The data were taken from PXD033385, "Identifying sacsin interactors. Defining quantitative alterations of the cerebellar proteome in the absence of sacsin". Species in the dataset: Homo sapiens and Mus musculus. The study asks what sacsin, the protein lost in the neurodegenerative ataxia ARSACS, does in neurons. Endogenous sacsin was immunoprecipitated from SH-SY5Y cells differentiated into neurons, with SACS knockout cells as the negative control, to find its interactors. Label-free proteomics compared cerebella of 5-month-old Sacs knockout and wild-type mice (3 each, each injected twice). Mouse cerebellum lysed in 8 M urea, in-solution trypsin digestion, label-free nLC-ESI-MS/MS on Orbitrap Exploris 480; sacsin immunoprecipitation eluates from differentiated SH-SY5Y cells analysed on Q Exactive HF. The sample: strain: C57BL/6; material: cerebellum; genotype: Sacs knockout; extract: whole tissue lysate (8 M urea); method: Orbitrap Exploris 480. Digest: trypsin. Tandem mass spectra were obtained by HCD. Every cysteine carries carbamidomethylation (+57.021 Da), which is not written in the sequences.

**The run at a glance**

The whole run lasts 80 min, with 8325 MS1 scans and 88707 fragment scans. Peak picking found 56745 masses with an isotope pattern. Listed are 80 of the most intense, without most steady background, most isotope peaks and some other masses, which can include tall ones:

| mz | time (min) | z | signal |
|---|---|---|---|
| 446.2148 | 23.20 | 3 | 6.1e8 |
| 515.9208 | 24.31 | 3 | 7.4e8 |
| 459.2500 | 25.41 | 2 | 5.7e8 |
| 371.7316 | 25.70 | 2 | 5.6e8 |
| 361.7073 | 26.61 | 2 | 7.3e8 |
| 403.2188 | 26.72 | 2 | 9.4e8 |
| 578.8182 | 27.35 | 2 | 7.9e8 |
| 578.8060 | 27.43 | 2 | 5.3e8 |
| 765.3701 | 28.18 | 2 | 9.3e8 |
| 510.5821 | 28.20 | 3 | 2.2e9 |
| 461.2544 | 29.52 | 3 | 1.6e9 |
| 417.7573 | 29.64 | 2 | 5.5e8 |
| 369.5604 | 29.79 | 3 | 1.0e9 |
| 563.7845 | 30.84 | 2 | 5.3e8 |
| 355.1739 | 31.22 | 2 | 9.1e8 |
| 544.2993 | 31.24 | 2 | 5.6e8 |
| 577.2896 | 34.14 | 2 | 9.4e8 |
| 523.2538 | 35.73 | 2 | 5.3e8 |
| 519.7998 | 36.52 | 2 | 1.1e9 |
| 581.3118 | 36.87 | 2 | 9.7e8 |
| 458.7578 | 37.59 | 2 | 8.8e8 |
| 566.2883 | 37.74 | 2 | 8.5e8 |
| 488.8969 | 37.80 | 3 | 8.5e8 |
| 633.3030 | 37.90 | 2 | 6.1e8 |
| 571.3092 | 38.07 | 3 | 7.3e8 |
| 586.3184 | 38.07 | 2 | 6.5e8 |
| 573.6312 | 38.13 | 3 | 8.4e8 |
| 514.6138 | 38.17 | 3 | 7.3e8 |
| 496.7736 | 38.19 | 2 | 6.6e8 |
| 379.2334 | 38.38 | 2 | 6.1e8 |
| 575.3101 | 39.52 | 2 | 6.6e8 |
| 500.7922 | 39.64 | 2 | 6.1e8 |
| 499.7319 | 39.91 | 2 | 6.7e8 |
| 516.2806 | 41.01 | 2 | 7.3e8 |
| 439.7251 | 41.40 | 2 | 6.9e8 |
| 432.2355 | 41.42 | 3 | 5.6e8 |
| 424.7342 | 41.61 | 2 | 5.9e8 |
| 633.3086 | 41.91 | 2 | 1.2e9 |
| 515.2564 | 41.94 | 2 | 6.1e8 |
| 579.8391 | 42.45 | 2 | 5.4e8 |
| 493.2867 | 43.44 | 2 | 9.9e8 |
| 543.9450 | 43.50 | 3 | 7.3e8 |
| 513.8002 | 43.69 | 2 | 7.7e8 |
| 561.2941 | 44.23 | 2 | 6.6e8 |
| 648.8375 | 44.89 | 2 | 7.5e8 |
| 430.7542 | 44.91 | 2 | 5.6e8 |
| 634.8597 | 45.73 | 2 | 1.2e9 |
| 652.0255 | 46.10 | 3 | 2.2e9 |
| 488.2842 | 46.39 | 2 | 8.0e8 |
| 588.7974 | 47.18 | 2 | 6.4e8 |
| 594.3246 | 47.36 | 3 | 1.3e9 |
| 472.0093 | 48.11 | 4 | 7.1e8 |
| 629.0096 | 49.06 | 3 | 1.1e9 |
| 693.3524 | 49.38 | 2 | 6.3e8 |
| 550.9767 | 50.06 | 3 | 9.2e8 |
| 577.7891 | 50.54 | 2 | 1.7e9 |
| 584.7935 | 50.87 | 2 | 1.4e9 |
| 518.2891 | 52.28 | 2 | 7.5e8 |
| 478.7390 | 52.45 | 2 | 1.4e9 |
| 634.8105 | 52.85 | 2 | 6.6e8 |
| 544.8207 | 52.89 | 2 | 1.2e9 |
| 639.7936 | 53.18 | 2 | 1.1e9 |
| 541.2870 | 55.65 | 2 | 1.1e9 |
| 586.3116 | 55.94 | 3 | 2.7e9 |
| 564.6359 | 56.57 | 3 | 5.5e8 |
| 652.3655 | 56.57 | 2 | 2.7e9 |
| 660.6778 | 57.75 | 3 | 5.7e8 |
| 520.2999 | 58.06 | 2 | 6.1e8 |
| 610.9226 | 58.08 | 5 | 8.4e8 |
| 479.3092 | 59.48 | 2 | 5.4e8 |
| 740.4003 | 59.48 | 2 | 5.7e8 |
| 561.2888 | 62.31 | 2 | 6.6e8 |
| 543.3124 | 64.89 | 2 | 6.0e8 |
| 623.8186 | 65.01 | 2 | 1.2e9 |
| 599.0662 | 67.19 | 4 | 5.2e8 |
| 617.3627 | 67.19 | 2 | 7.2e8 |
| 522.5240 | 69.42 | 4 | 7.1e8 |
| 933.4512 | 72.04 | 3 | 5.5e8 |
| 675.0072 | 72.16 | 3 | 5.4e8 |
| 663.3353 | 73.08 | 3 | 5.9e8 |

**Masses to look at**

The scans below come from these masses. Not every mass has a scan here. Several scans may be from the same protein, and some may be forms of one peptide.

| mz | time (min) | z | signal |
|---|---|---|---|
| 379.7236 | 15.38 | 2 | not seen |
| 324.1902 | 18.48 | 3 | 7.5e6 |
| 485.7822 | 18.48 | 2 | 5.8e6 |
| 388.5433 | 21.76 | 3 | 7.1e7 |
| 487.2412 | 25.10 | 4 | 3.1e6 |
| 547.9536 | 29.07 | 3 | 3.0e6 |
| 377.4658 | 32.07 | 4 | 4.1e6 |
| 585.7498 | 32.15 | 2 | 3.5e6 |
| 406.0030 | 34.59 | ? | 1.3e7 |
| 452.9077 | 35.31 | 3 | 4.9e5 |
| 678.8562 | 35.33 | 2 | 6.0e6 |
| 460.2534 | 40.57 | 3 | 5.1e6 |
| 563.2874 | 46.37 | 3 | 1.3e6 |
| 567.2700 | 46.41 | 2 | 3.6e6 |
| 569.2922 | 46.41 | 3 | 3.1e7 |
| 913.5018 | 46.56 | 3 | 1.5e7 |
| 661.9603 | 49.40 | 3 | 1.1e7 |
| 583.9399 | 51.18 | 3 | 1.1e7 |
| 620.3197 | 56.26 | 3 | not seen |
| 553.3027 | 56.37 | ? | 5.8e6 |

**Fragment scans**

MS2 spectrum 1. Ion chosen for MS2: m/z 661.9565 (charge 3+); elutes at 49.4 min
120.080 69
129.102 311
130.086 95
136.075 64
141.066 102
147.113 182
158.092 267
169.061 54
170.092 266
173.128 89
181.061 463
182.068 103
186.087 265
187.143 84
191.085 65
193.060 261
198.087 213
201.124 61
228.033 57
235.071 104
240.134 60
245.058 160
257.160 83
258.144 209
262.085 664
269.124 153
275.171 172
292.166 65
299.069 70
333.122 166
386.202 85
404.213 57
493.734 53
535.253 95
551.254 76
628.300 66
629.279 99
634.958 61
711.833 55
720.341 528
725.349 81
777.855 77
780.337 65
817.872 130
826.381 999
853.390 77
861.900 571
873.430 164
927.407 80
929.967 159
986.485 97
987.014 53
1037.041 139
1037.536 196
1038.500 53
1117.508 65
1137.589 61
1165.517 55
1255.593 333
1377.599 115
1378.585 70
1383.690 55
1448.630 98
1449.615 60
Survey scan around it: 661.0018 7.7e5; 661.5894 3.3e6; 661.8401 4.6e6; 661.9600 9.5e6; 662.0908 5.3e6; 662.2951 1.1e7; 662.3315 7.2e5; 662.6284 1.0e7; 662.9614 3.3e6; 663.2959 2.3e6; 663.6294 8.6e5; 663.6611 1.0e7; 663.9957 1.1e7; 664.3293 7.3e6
Proposed peptide: NM[Oxidation]APDLRQDFNMMEQK 90%
Source protein: Alpha-adducin (Add1, Q9QYC0)
Interpreted peaks: imm. F 120.080; y1-H2O 129.102; y1-NH3 130.086; y1 147.113; b2-CH4SO 198.087; b2-NH3 245.058; y2-H2O 257.160; y2-NH3 258.144; b2 262.085; b3-CH4SO 269.124; y2 275.171; b3 333.122; y3-H2O 386.202; y3 404.213; y4 535.253; y13+++ 551.254; y11-NH3++ 711.833; y11++ 720.341; y12++ 777.855; y6 780.337; y13-NH3++ 817.872; y13++ 826.381; y14-NH3++ 853.390; y14++ 861.900; y7 927.407; b12 1449.615

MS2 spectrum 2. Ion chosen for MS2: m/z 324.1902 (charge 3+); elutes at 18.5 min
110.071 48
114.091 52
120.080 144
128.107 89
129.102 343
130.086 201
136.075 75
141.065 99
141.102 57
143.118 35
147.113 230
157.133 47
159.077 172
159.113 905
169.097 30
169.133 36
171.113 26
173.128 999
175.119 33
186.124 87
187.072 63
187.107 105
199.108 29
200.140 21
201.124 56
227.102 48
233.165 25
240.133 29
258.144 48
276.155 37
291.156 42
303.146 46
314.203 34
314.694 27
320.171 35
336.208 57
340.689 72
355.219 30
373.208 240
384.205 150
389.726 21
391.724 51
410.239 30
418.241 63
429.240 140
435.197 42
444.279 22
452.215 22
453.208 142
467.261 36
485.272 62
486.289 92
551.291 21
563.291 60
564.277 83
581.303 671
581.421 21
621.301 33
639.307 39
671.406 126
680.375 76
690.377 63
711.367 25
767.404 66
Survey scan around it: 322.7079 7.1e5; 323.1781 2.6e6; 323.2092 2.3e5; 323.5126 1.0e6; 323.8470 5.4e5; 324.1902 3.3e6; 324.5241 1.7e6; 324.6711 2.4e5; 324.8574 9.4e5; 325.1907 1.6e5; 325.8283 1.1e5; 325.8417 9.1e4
Proposed peptide: LGEGKLPEK 99%
Source protein: AP2-associated protein kinase 1 (Aak1, Q3UHJ0)
Interpreted peaks: y1-H2O 129.102; y1-NH3 130.086; a2 143.118; y1 147.113; b2 171.113; y3++ 187.107; y2-H2O 258.144; y2 276.155; y6++ 336.208; y3 373.208; y7-H2O++ 391.724; y8++ 429.240; b5-H2O 467.261; b5 485.272; y4 486.289; y6 671.406
Probably co-isolated: SISVYRDK [z=3] - b2 201.124; y3 418.241; y4 581.303; y5 680.375; y6 767.404

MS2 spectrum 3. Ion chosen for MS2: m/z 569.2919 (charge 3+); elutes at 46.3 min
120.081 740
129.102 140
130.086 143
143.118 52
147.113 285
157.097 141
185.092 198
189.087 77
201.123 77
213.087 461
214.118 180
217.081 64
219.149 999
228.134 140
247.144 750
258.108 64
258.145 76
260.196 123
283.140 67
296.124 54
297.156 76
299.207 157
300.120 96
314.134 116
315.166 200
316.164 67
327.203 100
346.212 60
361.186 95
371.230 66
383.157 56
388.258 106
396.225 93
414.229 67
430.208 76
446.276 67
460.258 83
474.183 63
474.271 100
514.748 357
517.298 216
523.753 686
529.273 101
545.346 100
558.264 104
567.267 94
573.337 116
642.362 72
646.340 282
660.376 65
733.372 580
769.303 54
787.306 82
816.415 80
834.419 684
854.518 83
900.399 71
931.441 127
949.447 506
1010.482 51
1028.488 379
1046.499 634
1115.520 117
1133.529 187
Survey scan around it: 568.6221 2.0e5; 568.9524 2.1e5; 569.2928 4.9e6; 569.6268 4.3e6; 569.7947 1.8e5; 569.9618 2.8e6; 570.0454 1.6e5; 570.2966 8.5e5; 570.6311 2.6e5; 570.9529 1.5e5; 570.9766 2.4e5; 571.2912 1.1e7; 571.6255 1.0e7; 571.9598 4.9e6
Proposed peptide: VFVGGLSPDTSEEQIK 99%
Source protein: Heterogeneous nuclear ribonucleoprotein D-like (Hnrnpdl, Q9Z130)
Interpreted peaks: imm. F 120.081; y1-H2O 129.102; y1-NH3 130.086; y1 147.113; int VG 157.097; int SP 185.092; int TS 189.087; int LS 201.123; int PD 213.087; int VGG 214.118; int DT 217.081; a2 219.149; int GGL 228.134; b2 247.144; int EQ 258.108; int GLS 258.145; y2 260.196; int PDT-H2O 296.124; int SPD 300.120; int PDT 314.134; int GGLS 315.166; int VGGL 327.203; b3 346.212; int FVGG 361.186; y3-NH3 371.230; y3 388.258; b5 460.258; int SEEQ 474.183; y9-H2O++ 514.748; y4 517.298; y9++ 523.753; a6 545.346; y10-H2O++ 558.264; y10++ 567.267; b6 573.337; b7-H2O 642.362; y5 646.340; b7 660.376; y6 733.372; y7-H2O 816.415; y7 834.419; y8-H2O 931.441; y8 949.447; y9-H2O 1028.488; y9 1046.499; y10-H2O 1115.520; y10 1133.529

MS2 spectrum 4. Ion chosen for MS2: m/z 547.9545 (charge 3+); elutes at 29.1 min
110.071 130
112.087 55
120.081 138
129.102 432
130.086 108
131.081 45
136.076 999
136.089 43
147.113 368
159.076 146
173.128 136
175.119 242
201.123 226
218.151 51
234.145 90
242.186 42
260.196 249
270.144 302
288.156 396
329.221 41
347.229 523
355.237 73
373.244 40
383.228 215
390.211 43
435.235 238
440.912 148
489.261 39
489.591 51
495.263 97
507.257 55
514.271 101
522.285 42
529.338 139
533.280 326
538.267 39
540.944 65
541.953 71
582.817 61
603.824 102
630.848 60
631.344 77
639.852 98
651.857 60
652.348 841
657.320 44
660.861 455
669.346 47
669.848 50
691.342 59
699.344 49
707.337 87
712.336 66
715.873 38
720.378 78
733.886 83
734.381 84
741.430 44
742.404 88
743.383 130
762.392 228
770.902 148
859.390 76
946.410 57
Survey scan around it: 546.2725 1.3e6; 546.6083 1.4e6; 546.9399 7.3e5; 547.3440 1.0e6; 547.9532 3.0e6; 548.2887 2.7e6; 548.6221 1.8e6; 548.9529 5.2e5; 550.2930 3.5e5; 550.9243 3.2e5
Proposed peptide: TGYPYRYPALRER 99%
Source protein: Alpha-adducin (Add1, Q9QYC0)
Interpreted peaks: imm. R-NH3 112.087; a2 131.081; imm. Y 136.076; b2 159.076; y1 175.119; y10+++ 440.912; y11+++ 495.263; y12+++ 514.271; y8-NH3++ 522.285; prec-H2O+++ 541.953; y9-NH3++ 603.824; y10-H2O++ 651.857; y10-NH3++ 652.348; y10++ 660.861; b11++ 669.848; y11-NH3++ 733.886; b12++ 734.381; y6 741.430; y12-NH3++ 762.392; y12++ 770.902

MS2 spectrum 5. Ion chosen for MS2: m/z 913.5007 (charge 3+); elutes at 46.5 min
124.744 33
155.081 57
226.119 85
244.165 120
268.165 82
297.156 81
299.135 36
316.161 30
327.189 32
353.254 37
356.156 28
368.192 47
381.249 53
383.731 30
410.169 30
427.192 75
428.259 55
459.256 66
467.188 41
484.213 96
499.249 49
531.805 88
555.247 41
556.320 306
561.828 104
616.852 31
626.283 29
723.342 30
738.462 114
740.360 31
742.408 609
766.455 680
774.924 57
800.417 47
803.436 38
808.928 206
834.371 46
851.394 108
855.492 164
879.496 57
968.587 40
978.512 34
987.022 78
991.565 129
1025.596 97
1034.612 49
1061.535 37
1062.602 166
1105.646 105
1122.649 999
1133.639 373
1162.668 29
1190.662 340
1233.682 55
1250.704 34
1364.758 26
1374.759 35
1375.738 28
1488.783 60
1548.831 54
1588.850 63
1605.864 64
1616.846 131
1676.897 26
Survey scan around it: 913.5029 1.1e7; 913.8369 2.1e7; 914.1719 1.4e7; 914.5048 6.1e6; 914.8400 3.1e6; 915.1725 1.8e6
Proposed peptide: RATVQPLPQAAGPSNQPGLLPSVSQPK 99%
Source protein: AP2-associated protein kinase 1 (Aak1, Q3UHJ0)
Interpreted peaks: int GP 155.081; int QP 226.119; y2 244.165; int PGL 268.165; int PQA 297.156; int PSN 299.135; b6++ 327.189; int GPSN 356.156; int PQAA 368.192; int PGLL 381.249; b7++ 383.731; int PSNQ 427.192; b4 428.259; y4 459.256; int PSVSQ 499.249; b10++ 531.805; b5 556.320; y11++ 561.828; y12-H2O++ 616.852; a7 738.462; y7 742.408; b7 766.455; y15++ 774.924; b16-NH3++ 800.417; y16++ 803.436; b16++ 808.928; y8 855.492; y20-NH3++ 978.512; y20++ 987.022; b9 991.565; y10 1025.596; a10 1034.612; b10 1062.602; a11 1105.646; y11 1122.649; b11 1133.639; a12 1162.668; b12 1190.662; y12-NH3 1233.682; y12 1250.704; y13 1364.758; b15 1488.783; y15 1548.831; a16 1588.850; y16 1605.864; b16 1616.846; y17 1676.897

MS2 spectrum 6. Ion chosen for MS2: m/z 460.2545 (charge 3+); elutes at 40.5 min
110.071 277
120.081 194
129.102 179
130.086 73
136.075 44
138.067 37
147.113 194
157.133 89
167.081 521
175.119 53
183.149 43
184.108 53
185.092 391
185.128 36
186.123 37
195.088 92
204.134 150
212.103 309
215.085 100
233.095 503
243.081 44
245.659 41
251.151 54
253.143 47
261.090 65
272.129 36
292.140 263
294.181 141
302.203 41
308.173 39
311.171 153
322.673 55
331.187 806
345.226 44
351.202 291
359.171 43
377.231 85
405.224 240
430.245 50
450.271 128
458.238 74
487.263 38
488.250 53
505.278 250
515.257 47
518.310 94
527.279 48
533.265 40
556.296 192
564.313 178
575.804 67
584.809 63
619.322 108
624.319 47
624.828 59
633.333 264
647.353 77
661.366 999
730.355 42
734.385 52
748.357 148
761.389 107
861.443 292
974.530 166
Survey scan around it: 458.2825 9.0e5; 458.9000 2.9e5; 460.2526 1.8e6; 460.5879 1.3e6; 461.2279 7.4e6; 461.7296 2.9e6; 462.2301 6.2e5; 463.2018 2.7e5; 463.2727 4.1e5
Proposed peptide: LPGHLLENPNFK 99%
Source protein: Metabotropic glutamate receptor 1 (Grm1, P97772)
Interpreted peaks: imm. H 110.071; imm. F 120.081; y1-H2O 129.102; y1-NH3 130.086; y1 147.113; a2 183.149; y4++ 253.143; int PGH 292.140; y2 294.181; int GHL 308.173; int PNF 359.171; a4 377.231; b4 405.224; y4-H2O 487.263; y4-NH3 488.250; y4 505.278; b5 518.310; y9++ 556.296; y10-H2O++ 575.804; y10++ 584.809; y5 619.322; y11-H2O++ 624.319; y11-NH3++ 624.828; y11++ 633.333; int PGHLLE 647.353; y6-H2O 730.355; y6 748.357; y7 861.443; y8 974.530
Probably co-isolated: EMPNVFGK [z=2] - y2 204.134; b2 261.090; y3 351.202; y4 450.271; y5 564.313; y6 661.366

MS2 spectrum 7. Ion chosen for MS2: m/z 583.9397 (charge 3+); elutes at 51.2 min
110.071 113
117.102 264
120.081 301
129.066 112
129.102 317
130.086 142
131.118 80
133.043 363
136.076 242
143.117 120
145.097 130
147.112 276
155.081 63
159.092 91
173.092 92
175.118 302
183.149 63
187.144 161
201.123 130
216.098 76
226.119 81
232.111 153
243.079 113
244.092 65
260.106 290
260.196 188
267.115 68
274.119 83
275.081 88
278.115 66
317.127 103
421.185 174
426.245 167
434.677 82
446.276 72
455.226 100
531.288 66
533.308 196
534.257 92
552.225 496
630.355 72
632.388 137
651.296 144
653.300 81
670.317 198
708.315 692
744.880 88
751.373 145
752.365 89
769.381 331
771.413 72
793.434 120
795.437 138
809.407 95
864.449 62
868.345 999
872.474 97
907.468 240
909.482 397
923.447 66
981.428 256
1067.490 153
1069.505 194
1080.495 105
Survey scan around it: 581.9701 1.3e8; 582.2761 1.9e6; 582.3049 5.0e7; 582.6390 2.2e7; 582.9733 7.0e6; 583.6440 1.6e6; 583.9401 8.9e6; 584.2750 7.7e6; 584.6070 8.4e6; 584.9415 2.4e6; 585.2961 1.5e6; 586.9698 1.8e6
Proposed peptide: TAGPQSQVLCGVMMDR 99%
Source protein: Alpha-adducin (Add1, Q9QYC0)
Interpreted peaks: int AG 129.066; imm. C(cam) 133.043; a2 145.097; b2-H2O 155.081; b2 173.092; y1 175.118; int QS 216.098; int PQ 226.119; int LC 274.119; int CGV 317.127; y3 421.185; y7++ 434.677; b5 455.226; y4 552.225; y5 651.296; b7 670.317; y6 708.315; b8-H2O 751.373; b8 769.381; b9-H2O 864.449; y7 868.345; y8 981.428; y9 1080.495
Probably co-isolated: VCNYVSWIK [z=2] - y1 147.112; b2 260.106; y2 260.196; y3 446.276; y4 533.308; y6 795.437; y7 909.482; y8 1069.505

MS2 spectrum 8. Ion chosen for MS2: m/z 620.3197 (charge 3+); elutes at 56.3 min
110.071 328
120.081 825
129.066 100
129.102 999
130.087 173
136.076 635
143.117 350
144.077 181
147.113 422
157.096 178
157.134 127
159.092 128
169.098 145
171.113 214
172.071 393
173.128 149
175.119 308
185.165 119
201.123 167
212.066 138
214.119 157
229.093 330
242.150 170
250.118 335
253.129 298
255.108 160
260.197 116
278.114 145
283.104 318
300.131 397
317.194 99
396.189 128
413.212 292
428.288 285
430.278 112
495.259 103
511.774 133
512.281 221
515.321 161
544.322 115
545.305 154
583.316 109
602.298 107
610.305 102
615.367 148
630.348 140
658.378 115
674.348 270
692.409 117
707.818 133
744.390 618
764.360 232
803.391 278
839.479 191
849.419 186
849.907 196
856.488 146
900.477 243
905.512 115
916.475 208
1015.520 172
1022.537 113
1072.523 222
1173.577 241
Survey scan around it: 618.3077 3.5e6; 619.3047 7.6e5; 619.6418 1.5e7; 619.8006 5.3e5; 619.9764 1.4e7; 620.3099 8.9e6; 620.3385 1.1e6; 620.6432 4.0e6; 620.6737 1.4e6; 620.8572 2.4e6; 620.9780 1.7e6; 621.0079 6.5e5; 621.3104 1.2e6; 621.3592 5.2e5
Proposed peptide: QDAVVAVTGDGVNDSPALK as its M+3 isotope 99%
Source protein: Potassium-transporting ATPase alpha chain 2 (Atp12a, Q9Z1W8)
Interpreted peaks: y1-H2O 129.102; y1-NH3 130.087; y1 147.113; y2 260.197; b4-H2O 396.189; y4 428.288; b5-H2O 495.259; y5 515.321; y6 630.348; y7 744.390; y9 900.477; y10 1015.520; y11 1072.523; y12 1173.577

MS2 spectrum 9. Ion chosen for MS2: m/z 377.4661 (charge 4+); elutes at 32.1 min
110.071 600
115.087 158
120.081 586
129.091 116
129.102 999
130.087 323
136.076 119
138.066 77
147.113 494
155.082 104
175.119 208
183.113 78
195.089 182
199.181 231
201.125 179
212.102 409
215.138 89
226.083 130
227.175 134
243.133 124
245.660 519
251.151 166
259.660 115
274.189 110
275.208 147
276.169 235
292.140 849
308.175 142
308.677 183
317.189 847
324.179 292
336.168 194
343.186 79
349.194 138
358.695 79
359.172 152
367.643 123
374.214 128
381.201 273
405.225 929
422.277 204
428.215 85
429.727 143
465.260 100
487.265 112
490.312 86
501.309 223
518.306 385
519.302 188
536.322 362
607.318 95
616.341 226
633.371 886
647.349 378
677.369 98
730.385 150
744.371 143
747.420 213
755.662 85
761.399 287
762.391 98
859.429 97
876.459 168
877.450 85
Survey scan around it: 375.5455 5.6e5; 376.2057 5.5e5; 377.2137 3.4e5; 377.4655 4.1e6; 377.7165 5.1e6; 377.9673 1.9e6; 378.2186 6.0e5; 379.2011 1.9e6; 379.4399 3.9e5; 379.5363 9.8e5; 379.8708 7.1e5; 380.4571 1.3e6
Compared with scan 6, this peptide measures about 128.09 Da heavier. Recurring here: that scan's b4, b5 and y1. Moved by the same mass, divided by the ion's charge: that scan's y2 to 422.277 (y3 here), y4 to 633.371 (y5 here), y4++ to 317.189 (y5++ here), y5 to 747.420 (y6 here), y6 to 876.459 (y7 here).
Proposed peptide: LPGHLLENPNFKK 99%
Source protein: Metabotropic glutamate receptor 1 (Grm1, P97772)
Interpreted peaks: imm. H 110.071; imm. F 120.081; y1-H2O 129.102; y1-NH3 130.087; y1 147.113; int PG 155.082; int GH 195.089; int LL-CO 199.181; int NP 212.102; int LE-CO 215.138; int LL 227.175; int LE 243.133; int HL 251.151; b5++ 259.660; y2 275.208; int FK 276.169; int PGH 292.140; int GHL 308.175; y5-NH3++ 308.677; y5++ 317.189; y12++++ 349.194; int PNF 359.172; y6++ 374.214; b4 405.225; y3 422.277; y7-H2O++ 429.727; y12+++ 465.260; int PNFK 487.265; a5 490.312; b5 518.306; y4-NH3 519.302; y4 536.322; y5-NH3 616.341; y5 633.371; int PGHLLE 647.349; y6-NH3 730.385; y6 747.420; y7-NH3 859.429; y7 876.459

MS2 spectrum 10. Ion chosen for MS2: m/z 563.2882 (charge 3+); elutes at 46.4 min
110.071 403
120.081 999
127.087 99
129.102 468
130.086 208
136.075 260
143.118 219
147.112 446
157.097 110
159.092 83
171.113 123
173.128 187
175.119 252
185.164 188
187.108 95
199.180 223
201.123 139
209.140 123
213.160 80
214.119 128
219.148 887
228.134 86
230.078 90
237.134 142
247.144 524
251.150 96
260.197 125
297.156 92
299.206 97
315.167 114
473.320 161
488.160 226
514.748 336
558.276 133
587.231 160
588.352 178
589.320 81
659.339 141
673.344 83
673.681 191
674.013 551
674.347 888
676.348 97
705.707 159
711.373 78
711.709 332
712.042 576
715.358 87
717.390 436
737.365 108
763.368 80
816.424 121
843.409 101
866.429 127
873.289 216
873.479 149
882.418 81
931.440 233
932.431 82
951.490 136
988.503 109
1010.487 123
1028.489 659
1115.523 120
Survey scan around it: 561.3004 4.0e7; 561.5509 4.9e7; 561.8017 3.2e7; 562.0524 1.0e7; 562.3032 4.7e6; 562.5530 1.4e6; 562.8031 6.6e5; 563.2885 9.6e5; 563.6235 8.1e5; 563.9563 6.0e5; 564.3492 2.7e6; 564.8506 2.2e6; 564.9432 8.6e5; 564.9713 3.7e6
Proposed peptide: VFVGGLSPDTS[Dehydrated]EEQIK 30%; or VFVGGLSPDTSE[Dehydrated]EQIK 20%; or VFVGGLSPDTSEE[Dehydrated]QIK 20%; or VFVGGLSPDT[Dehydrated]SEEQIK 15%
The site of the modification is ambiguous.
Source protein: Heterogeneous nuclear ribonucleoprotein D-like (Hnrnpdl, Q9Z130)
Interpreted peaks under the best match: imm. F 120.081; y1-H2O 129.102; y1-NH3 130.086; y1 147.112; int VGG 214.119; a2 219.148; int GGL 228.134; b2 247.144; y2 260.197; int GGLS 315.167; y9++ 514.748; y6 715.358; y8 931.440; y9-H2O 1010.487; y9 1028.489; y10 1115.523

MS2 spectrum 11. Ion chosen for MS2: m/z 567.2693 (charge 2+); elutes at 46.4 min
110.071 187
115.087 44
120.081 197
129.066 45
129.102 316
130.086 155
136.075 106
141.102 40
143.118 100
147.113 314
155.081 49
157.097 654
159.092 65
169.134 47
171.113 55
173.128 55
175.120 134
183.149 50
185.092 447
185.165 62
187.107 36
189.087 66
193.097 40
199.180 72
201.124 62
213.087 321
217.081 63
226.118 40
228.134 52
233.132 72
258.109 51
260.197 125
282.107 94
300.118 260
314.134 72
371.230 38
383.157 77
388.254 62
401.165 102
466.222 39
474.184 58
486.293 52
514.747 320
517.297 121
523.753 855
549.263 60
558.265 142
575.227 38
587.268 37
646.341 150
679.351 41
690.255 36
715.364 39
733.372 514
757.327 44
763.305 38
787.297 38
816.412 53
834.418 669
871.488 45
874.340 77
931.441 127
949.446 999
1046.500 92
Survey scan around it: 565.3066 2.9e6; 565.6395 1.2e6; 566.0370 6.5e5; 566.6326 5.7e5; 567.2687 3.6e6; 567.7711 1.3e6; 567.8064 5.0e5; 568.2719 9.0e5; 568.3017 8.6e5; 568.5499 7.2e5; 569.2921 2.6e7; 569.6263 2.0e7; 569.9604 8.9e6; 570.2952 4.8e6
Compared with scan 3, this peptide measures about 572.33 Da lighter. The two peak together, so the shorter may have broken off the longer in the ion source. The peaks in common include scan 3's y3, y4, y5, y6, y7, y8, y9 and y9++.
Proposed peptide: SPDTSEEQIK 99%
Source protein: Heterogeneous nuclear ribonucleoprotein D-like (Hnrnpdl, Q9Z130)
Interpreted peaks: y1-H2O 129.102; y1-NH3 130.086; y1 147.113; a2 157.097; b2 185.092; int TS 189.087; int PD 213.087; int DT 217.081; int EQ 258.109; y2 260.197; b3-H2O 282.107; b3 300.118; int PDT 314.134; y3-NH3 371.230; b4-H2O 383.157; y3 388.254; b4 401.165; y8-H2O++ 466.222; int SEEQ 474.184; y9-H2O++ 514.747; y4 517.297; y9++ 523.753; prec-H2O++ 558.265; y5 646.341; y6-H2O 715.364; y6 733.372; y7-H2O 816.412; y7 834.418; b8 874.340; y8-H2O 931.441; y8 949.446; y9 1046.500

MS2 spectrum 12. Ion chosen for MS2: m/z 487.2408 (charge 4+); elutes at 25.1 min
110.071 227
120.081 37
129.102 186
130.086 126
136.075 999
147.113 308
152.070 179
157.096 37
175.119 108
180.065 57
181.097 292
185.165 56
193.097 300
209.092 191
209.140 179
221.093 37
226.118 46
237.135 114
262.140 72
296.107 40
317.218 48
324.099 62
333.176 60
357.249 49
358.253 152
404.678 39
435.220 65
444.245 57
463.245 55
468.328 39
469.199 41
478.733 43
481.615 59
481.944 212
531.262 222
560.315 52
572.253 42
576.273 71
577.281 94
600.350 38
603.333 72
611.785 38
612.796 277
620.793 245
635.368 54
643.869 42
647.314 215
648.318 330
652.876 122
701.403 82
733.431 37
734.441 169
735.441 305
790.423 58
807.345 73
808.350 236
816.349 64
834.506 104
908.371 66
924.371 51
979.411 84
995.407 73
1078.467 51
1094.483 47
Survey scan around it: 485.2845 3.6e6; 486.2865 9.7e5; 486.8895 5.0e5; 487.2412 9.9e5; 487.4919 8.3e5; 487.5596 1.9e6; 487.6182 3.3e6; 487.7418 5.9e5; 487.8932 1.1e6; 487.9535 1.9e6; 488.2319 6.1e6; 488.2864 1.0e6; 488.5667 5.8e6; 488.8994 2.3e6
Proposed peptide: RMFVNNEHDLQVCKR 90%
Source protein: AP2-associated protein kinase 1 (Aak1, Q3UHJ0)
Interpreted peaks: imm. H 110.071; imm. F 120.081; y1 175.119; b3 435.220; y3 463.245; b9++ 572.253
Probably co-isolated: YCAGWADK [z=2] - y1 147.113; y2 262.140; b2 324.099; y3 333.176; y5 576.273; y6 647.314; y7 807.345

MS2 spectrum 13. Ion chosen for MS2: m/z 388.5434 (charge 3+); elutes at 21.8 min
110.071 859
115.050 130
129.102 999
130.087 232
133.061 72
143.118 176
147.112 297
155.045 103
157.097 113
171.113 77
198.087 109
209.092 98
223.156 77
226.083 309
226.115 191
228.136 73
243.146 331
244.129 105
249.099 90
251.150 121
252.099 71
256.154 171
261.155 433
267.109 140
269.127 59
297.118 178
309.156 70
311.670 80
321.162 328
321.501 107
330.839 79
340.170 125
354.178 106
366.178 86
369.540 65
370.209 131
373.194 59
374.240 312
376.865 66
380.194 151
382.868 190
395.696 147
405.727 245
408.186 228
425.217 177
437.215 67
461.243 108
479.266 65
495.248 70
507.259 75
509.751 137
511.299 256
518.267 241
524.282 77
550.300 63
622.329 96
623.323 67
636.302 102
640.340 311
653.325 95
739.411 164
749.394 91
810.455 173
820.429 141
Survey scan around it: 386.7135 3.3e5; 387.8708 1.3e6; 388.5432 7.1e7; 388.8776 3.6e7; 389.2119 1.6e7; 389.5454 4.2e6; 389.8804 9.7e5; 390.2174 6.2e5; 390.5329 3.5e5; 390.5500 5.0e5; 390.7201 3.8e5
Proposed peptide: GVS[Dehydrated]QAVEHINK 90%
Source protein: Alpha-enolase (Eno1, P17182)
Interpreted peaks: imm. H 110.071; a2 129.102; y1-NH3 130.087; int AV-CO 143.118; y1 147.112; b2 157.097; int AV 171.113; int S[Dehydrated]Q 198.087; int HI-CO 223.156; b3 226.115; int IN 228.136; y2-H2O 243.146; y2-NH3 244.129; int EH-H2O 249.099; int HI 251.150; y4++ 256.154; y2 261.155; int EH 267.109; int S[Dehydrated]QA 269.127; y5-H2O++ 311.670; b4 354.178; int VEH 366.178; y10+++ 369.540; y6++ 370.209; y3 374.240; int EHI 380.194; prec-NH3+++ 382.868; b8++ 395.696; y7++ 405.727; b5-NH3 408.186; b5 425.217; int AVEH 437.215; y8-NH3++ 461.243; b6-NH3 507.259; y4 511.299; b6 524.282; y5-H2O 622.329; y5-NH3 623.323; b7-NH3 636.302; y5 640.340; b7 653.325; y6 739.411; y7 810.455

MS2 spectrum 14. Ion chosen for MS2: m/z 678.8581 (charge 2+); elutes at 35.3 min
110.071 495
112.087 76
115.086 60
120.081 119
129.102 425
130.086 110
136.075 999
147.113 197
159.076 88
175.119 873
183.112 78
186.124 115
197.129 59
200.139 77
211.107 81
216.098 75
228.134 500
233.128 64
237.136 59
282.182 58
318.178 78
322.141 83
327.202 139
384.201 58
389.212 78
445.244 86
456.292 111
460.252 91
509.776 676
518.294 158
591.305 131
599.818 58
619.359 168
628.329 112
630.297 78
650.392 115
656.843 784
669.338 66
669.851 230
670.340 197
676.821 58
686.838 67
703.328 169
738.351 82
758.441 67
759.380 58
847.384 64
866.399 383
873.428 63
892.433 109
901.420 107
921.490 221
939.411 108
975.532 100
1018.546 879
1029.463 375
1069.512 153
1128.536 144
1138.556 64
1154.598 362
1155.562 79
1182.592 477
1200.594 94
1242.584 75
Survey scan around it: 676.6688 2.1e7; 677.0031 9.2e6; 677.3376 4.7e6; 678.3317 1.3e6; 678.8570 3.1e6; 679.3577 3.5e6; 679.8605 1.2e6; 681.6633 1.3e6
Compared with scan 4, this peptide measures about 285.14 Da lighter. The peaks in common include scan 4's b2 and y1. Moved by the same mass, divided by the ion's charge: that scan's y6 to 456.292 (y4 here), y10++ to 518.294 (y8++ here), y12++ to 628.329 (y10++ here).
Proposed peptide: TGYPYRYPALR 99%
Source protein: Alpha-adducin (Add1, Q9QYC0)
Interpreted peaks: imm. R-NH3 112.087; imm. Y 136.075; b2 159.076; y1 175.119; int PAL 282.182; b3 322.141; int YPAL 445.244; y4 456.292; y8-NH3++ 509.776; y8++ 518.294; y9-NH3++ 591.305; y9++ 599.818; y5 619.359; y10++ 628.329; prec-H2O++ 669.851; prec-NH3++ 670.340; b6 738.351; y6-NH3 758.441; a7 873.428; b7 901.420; y7-NH3 921.490; y8-NH3 1018.546; b9 1069.512; a10 1154.598; b10 1182.592

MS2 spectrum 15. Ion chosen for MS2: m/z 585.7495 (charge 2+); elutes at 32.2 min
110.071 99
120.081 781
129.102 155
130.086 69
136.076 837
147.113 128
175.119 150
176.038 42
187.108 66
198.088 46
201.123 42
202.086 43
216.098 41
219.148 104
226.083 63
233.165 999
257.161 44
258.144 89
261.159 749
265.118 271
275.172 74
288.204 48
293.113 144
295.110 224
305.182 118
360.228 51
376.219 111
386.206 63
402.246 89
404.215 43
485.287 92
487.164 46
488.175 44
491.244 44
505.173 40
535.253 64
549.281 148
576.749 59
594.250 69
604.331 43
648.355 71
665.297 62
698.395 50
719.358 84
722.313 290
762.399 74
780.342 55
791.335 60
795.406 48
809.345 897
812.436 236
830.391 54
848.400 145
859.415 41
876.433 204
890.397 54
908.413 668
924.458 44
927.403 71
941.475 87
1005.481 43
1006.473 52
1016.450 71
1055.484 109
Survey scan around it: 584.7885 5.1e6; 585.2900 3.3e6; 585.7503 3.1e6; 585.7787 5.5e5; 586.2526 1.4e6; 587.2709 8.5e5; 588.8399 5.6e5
Compared with scan 1, this peptide measures about 813.36 Da lighter. Recurring here: that scan's y1, y2, y3, y4, y6 and y7.
Proposed peptide: QDFNMMEQK 99%
Source protein: Alpha-adducin (Add1, Q9QYC0)
Interpreted peaks: imm. F 120.081; y1-H2O 129.102; y1-NH3 130.086; y1 147.113; a2 216.098; b2-H2O 226.083; y2-H2O 257.161; y2-NH3 258.144; y2 275.172; y3-H2O 386.206; y3 404.215; b4-NH3 488.175; y4 535.253; prec-H2O++ 576.749; y6 780.342; y7 927.403

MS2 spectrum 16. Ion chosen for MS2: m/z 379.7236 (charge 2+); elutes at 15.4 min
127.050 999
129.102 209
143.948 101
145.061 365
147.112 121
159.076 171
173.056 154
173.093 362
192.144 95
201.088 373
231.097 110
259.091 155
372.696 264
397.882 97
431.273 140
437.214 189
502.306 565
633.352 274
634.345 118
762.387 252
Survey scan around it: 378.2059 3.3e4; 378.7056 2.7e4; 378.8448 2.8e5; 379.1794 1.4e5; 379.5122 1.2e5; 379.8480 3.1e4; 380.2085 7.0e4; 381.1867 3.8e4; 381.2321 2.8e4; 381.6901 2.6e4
Proposed peptide: unidentified

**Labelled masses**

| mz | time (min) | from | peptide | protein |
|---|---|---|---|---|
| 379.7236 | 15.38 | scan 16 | unlabelled | - |
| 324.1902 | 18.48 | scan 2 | LGEGKLPEK | Aak1 |
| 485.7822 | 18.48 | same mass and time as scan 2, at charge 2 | LGEGKLPEK | Aak1 |
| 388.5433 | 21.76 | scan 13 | GVS[Dehydrated]QAVEHINK | Eno1 |
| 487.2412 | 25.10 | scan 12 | RMFVNNEHDLQVCKR | Aak1 |
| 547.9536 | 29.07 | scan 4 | TGYPYRYPALRER | Add1 |
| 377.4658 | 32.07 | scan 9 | LPGHLLENPNFKK | Grm1 |
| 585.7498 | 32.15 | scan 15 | QDFNMMEQK | Add1 |
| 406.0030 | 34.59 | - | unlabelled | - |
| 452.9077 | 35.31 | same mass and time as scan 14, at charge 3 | TGYPYRYPALR | Add1 |
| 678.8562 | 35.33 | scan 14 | TGYPYRYPALR | Add1 |
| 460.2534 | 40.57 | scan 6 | LPGHLLENPNFK | Grm1 |
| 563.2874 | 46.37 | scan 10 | VFVGGLSPDTS[Dehydrated]EEQIK (site uncertain) | Hnrnpdl |
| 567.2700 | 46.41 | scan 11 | SPDTSEEQIK | Hnrnpdl |
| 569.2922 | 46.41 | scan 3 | VFVGGLSPDTSEEQIK | Hnrnpdl |
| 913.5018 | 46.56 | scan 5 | RATVQPLPQAAGPSNQPGLLPSVSQPK | Aak1 |
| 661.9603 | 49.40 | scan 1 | NM[Oxidation]APDLRQDFNMMEQK | Add1 |
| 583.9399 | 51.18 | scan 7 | TAGPQSQVLCGVMMDR | Add1 |
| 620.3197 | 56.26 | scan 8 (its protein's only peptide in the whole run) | QDAVVAVTGDGVNDSPALK as its M+3 isotope | Atp12a (rests on one peptide) |
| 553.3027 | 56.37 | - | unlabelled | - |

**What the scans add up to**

- Scans 1, 4, 7, 14 and 15: 5 peptides of Alpha-adducin (Add1, Q9QYC0). These scans cover residues 40-55, 391-403 and 516-531 of its 735 residues.
- Scans 2, 5 and 12: 3 peptides of AP2-associated protein kinase 1 (Aak1, Q3UHJ0). These scans cover residues 75-89, 393-419 and 717-725 of its 959 residues.
- Scans 3, 10 and 11: 2 peptides of Heterogeneous nuclear ribonucleoprotein D-like (Hnrnpdl, Q9Z130). These scans cover residues 116-131 of its 301 residues.
- Scans 6 and 9: 2 peptides of Metabotropic glutamate receptor 1 (Grm1, P97772). These scans cover residues 380-392 of its 1199 residues.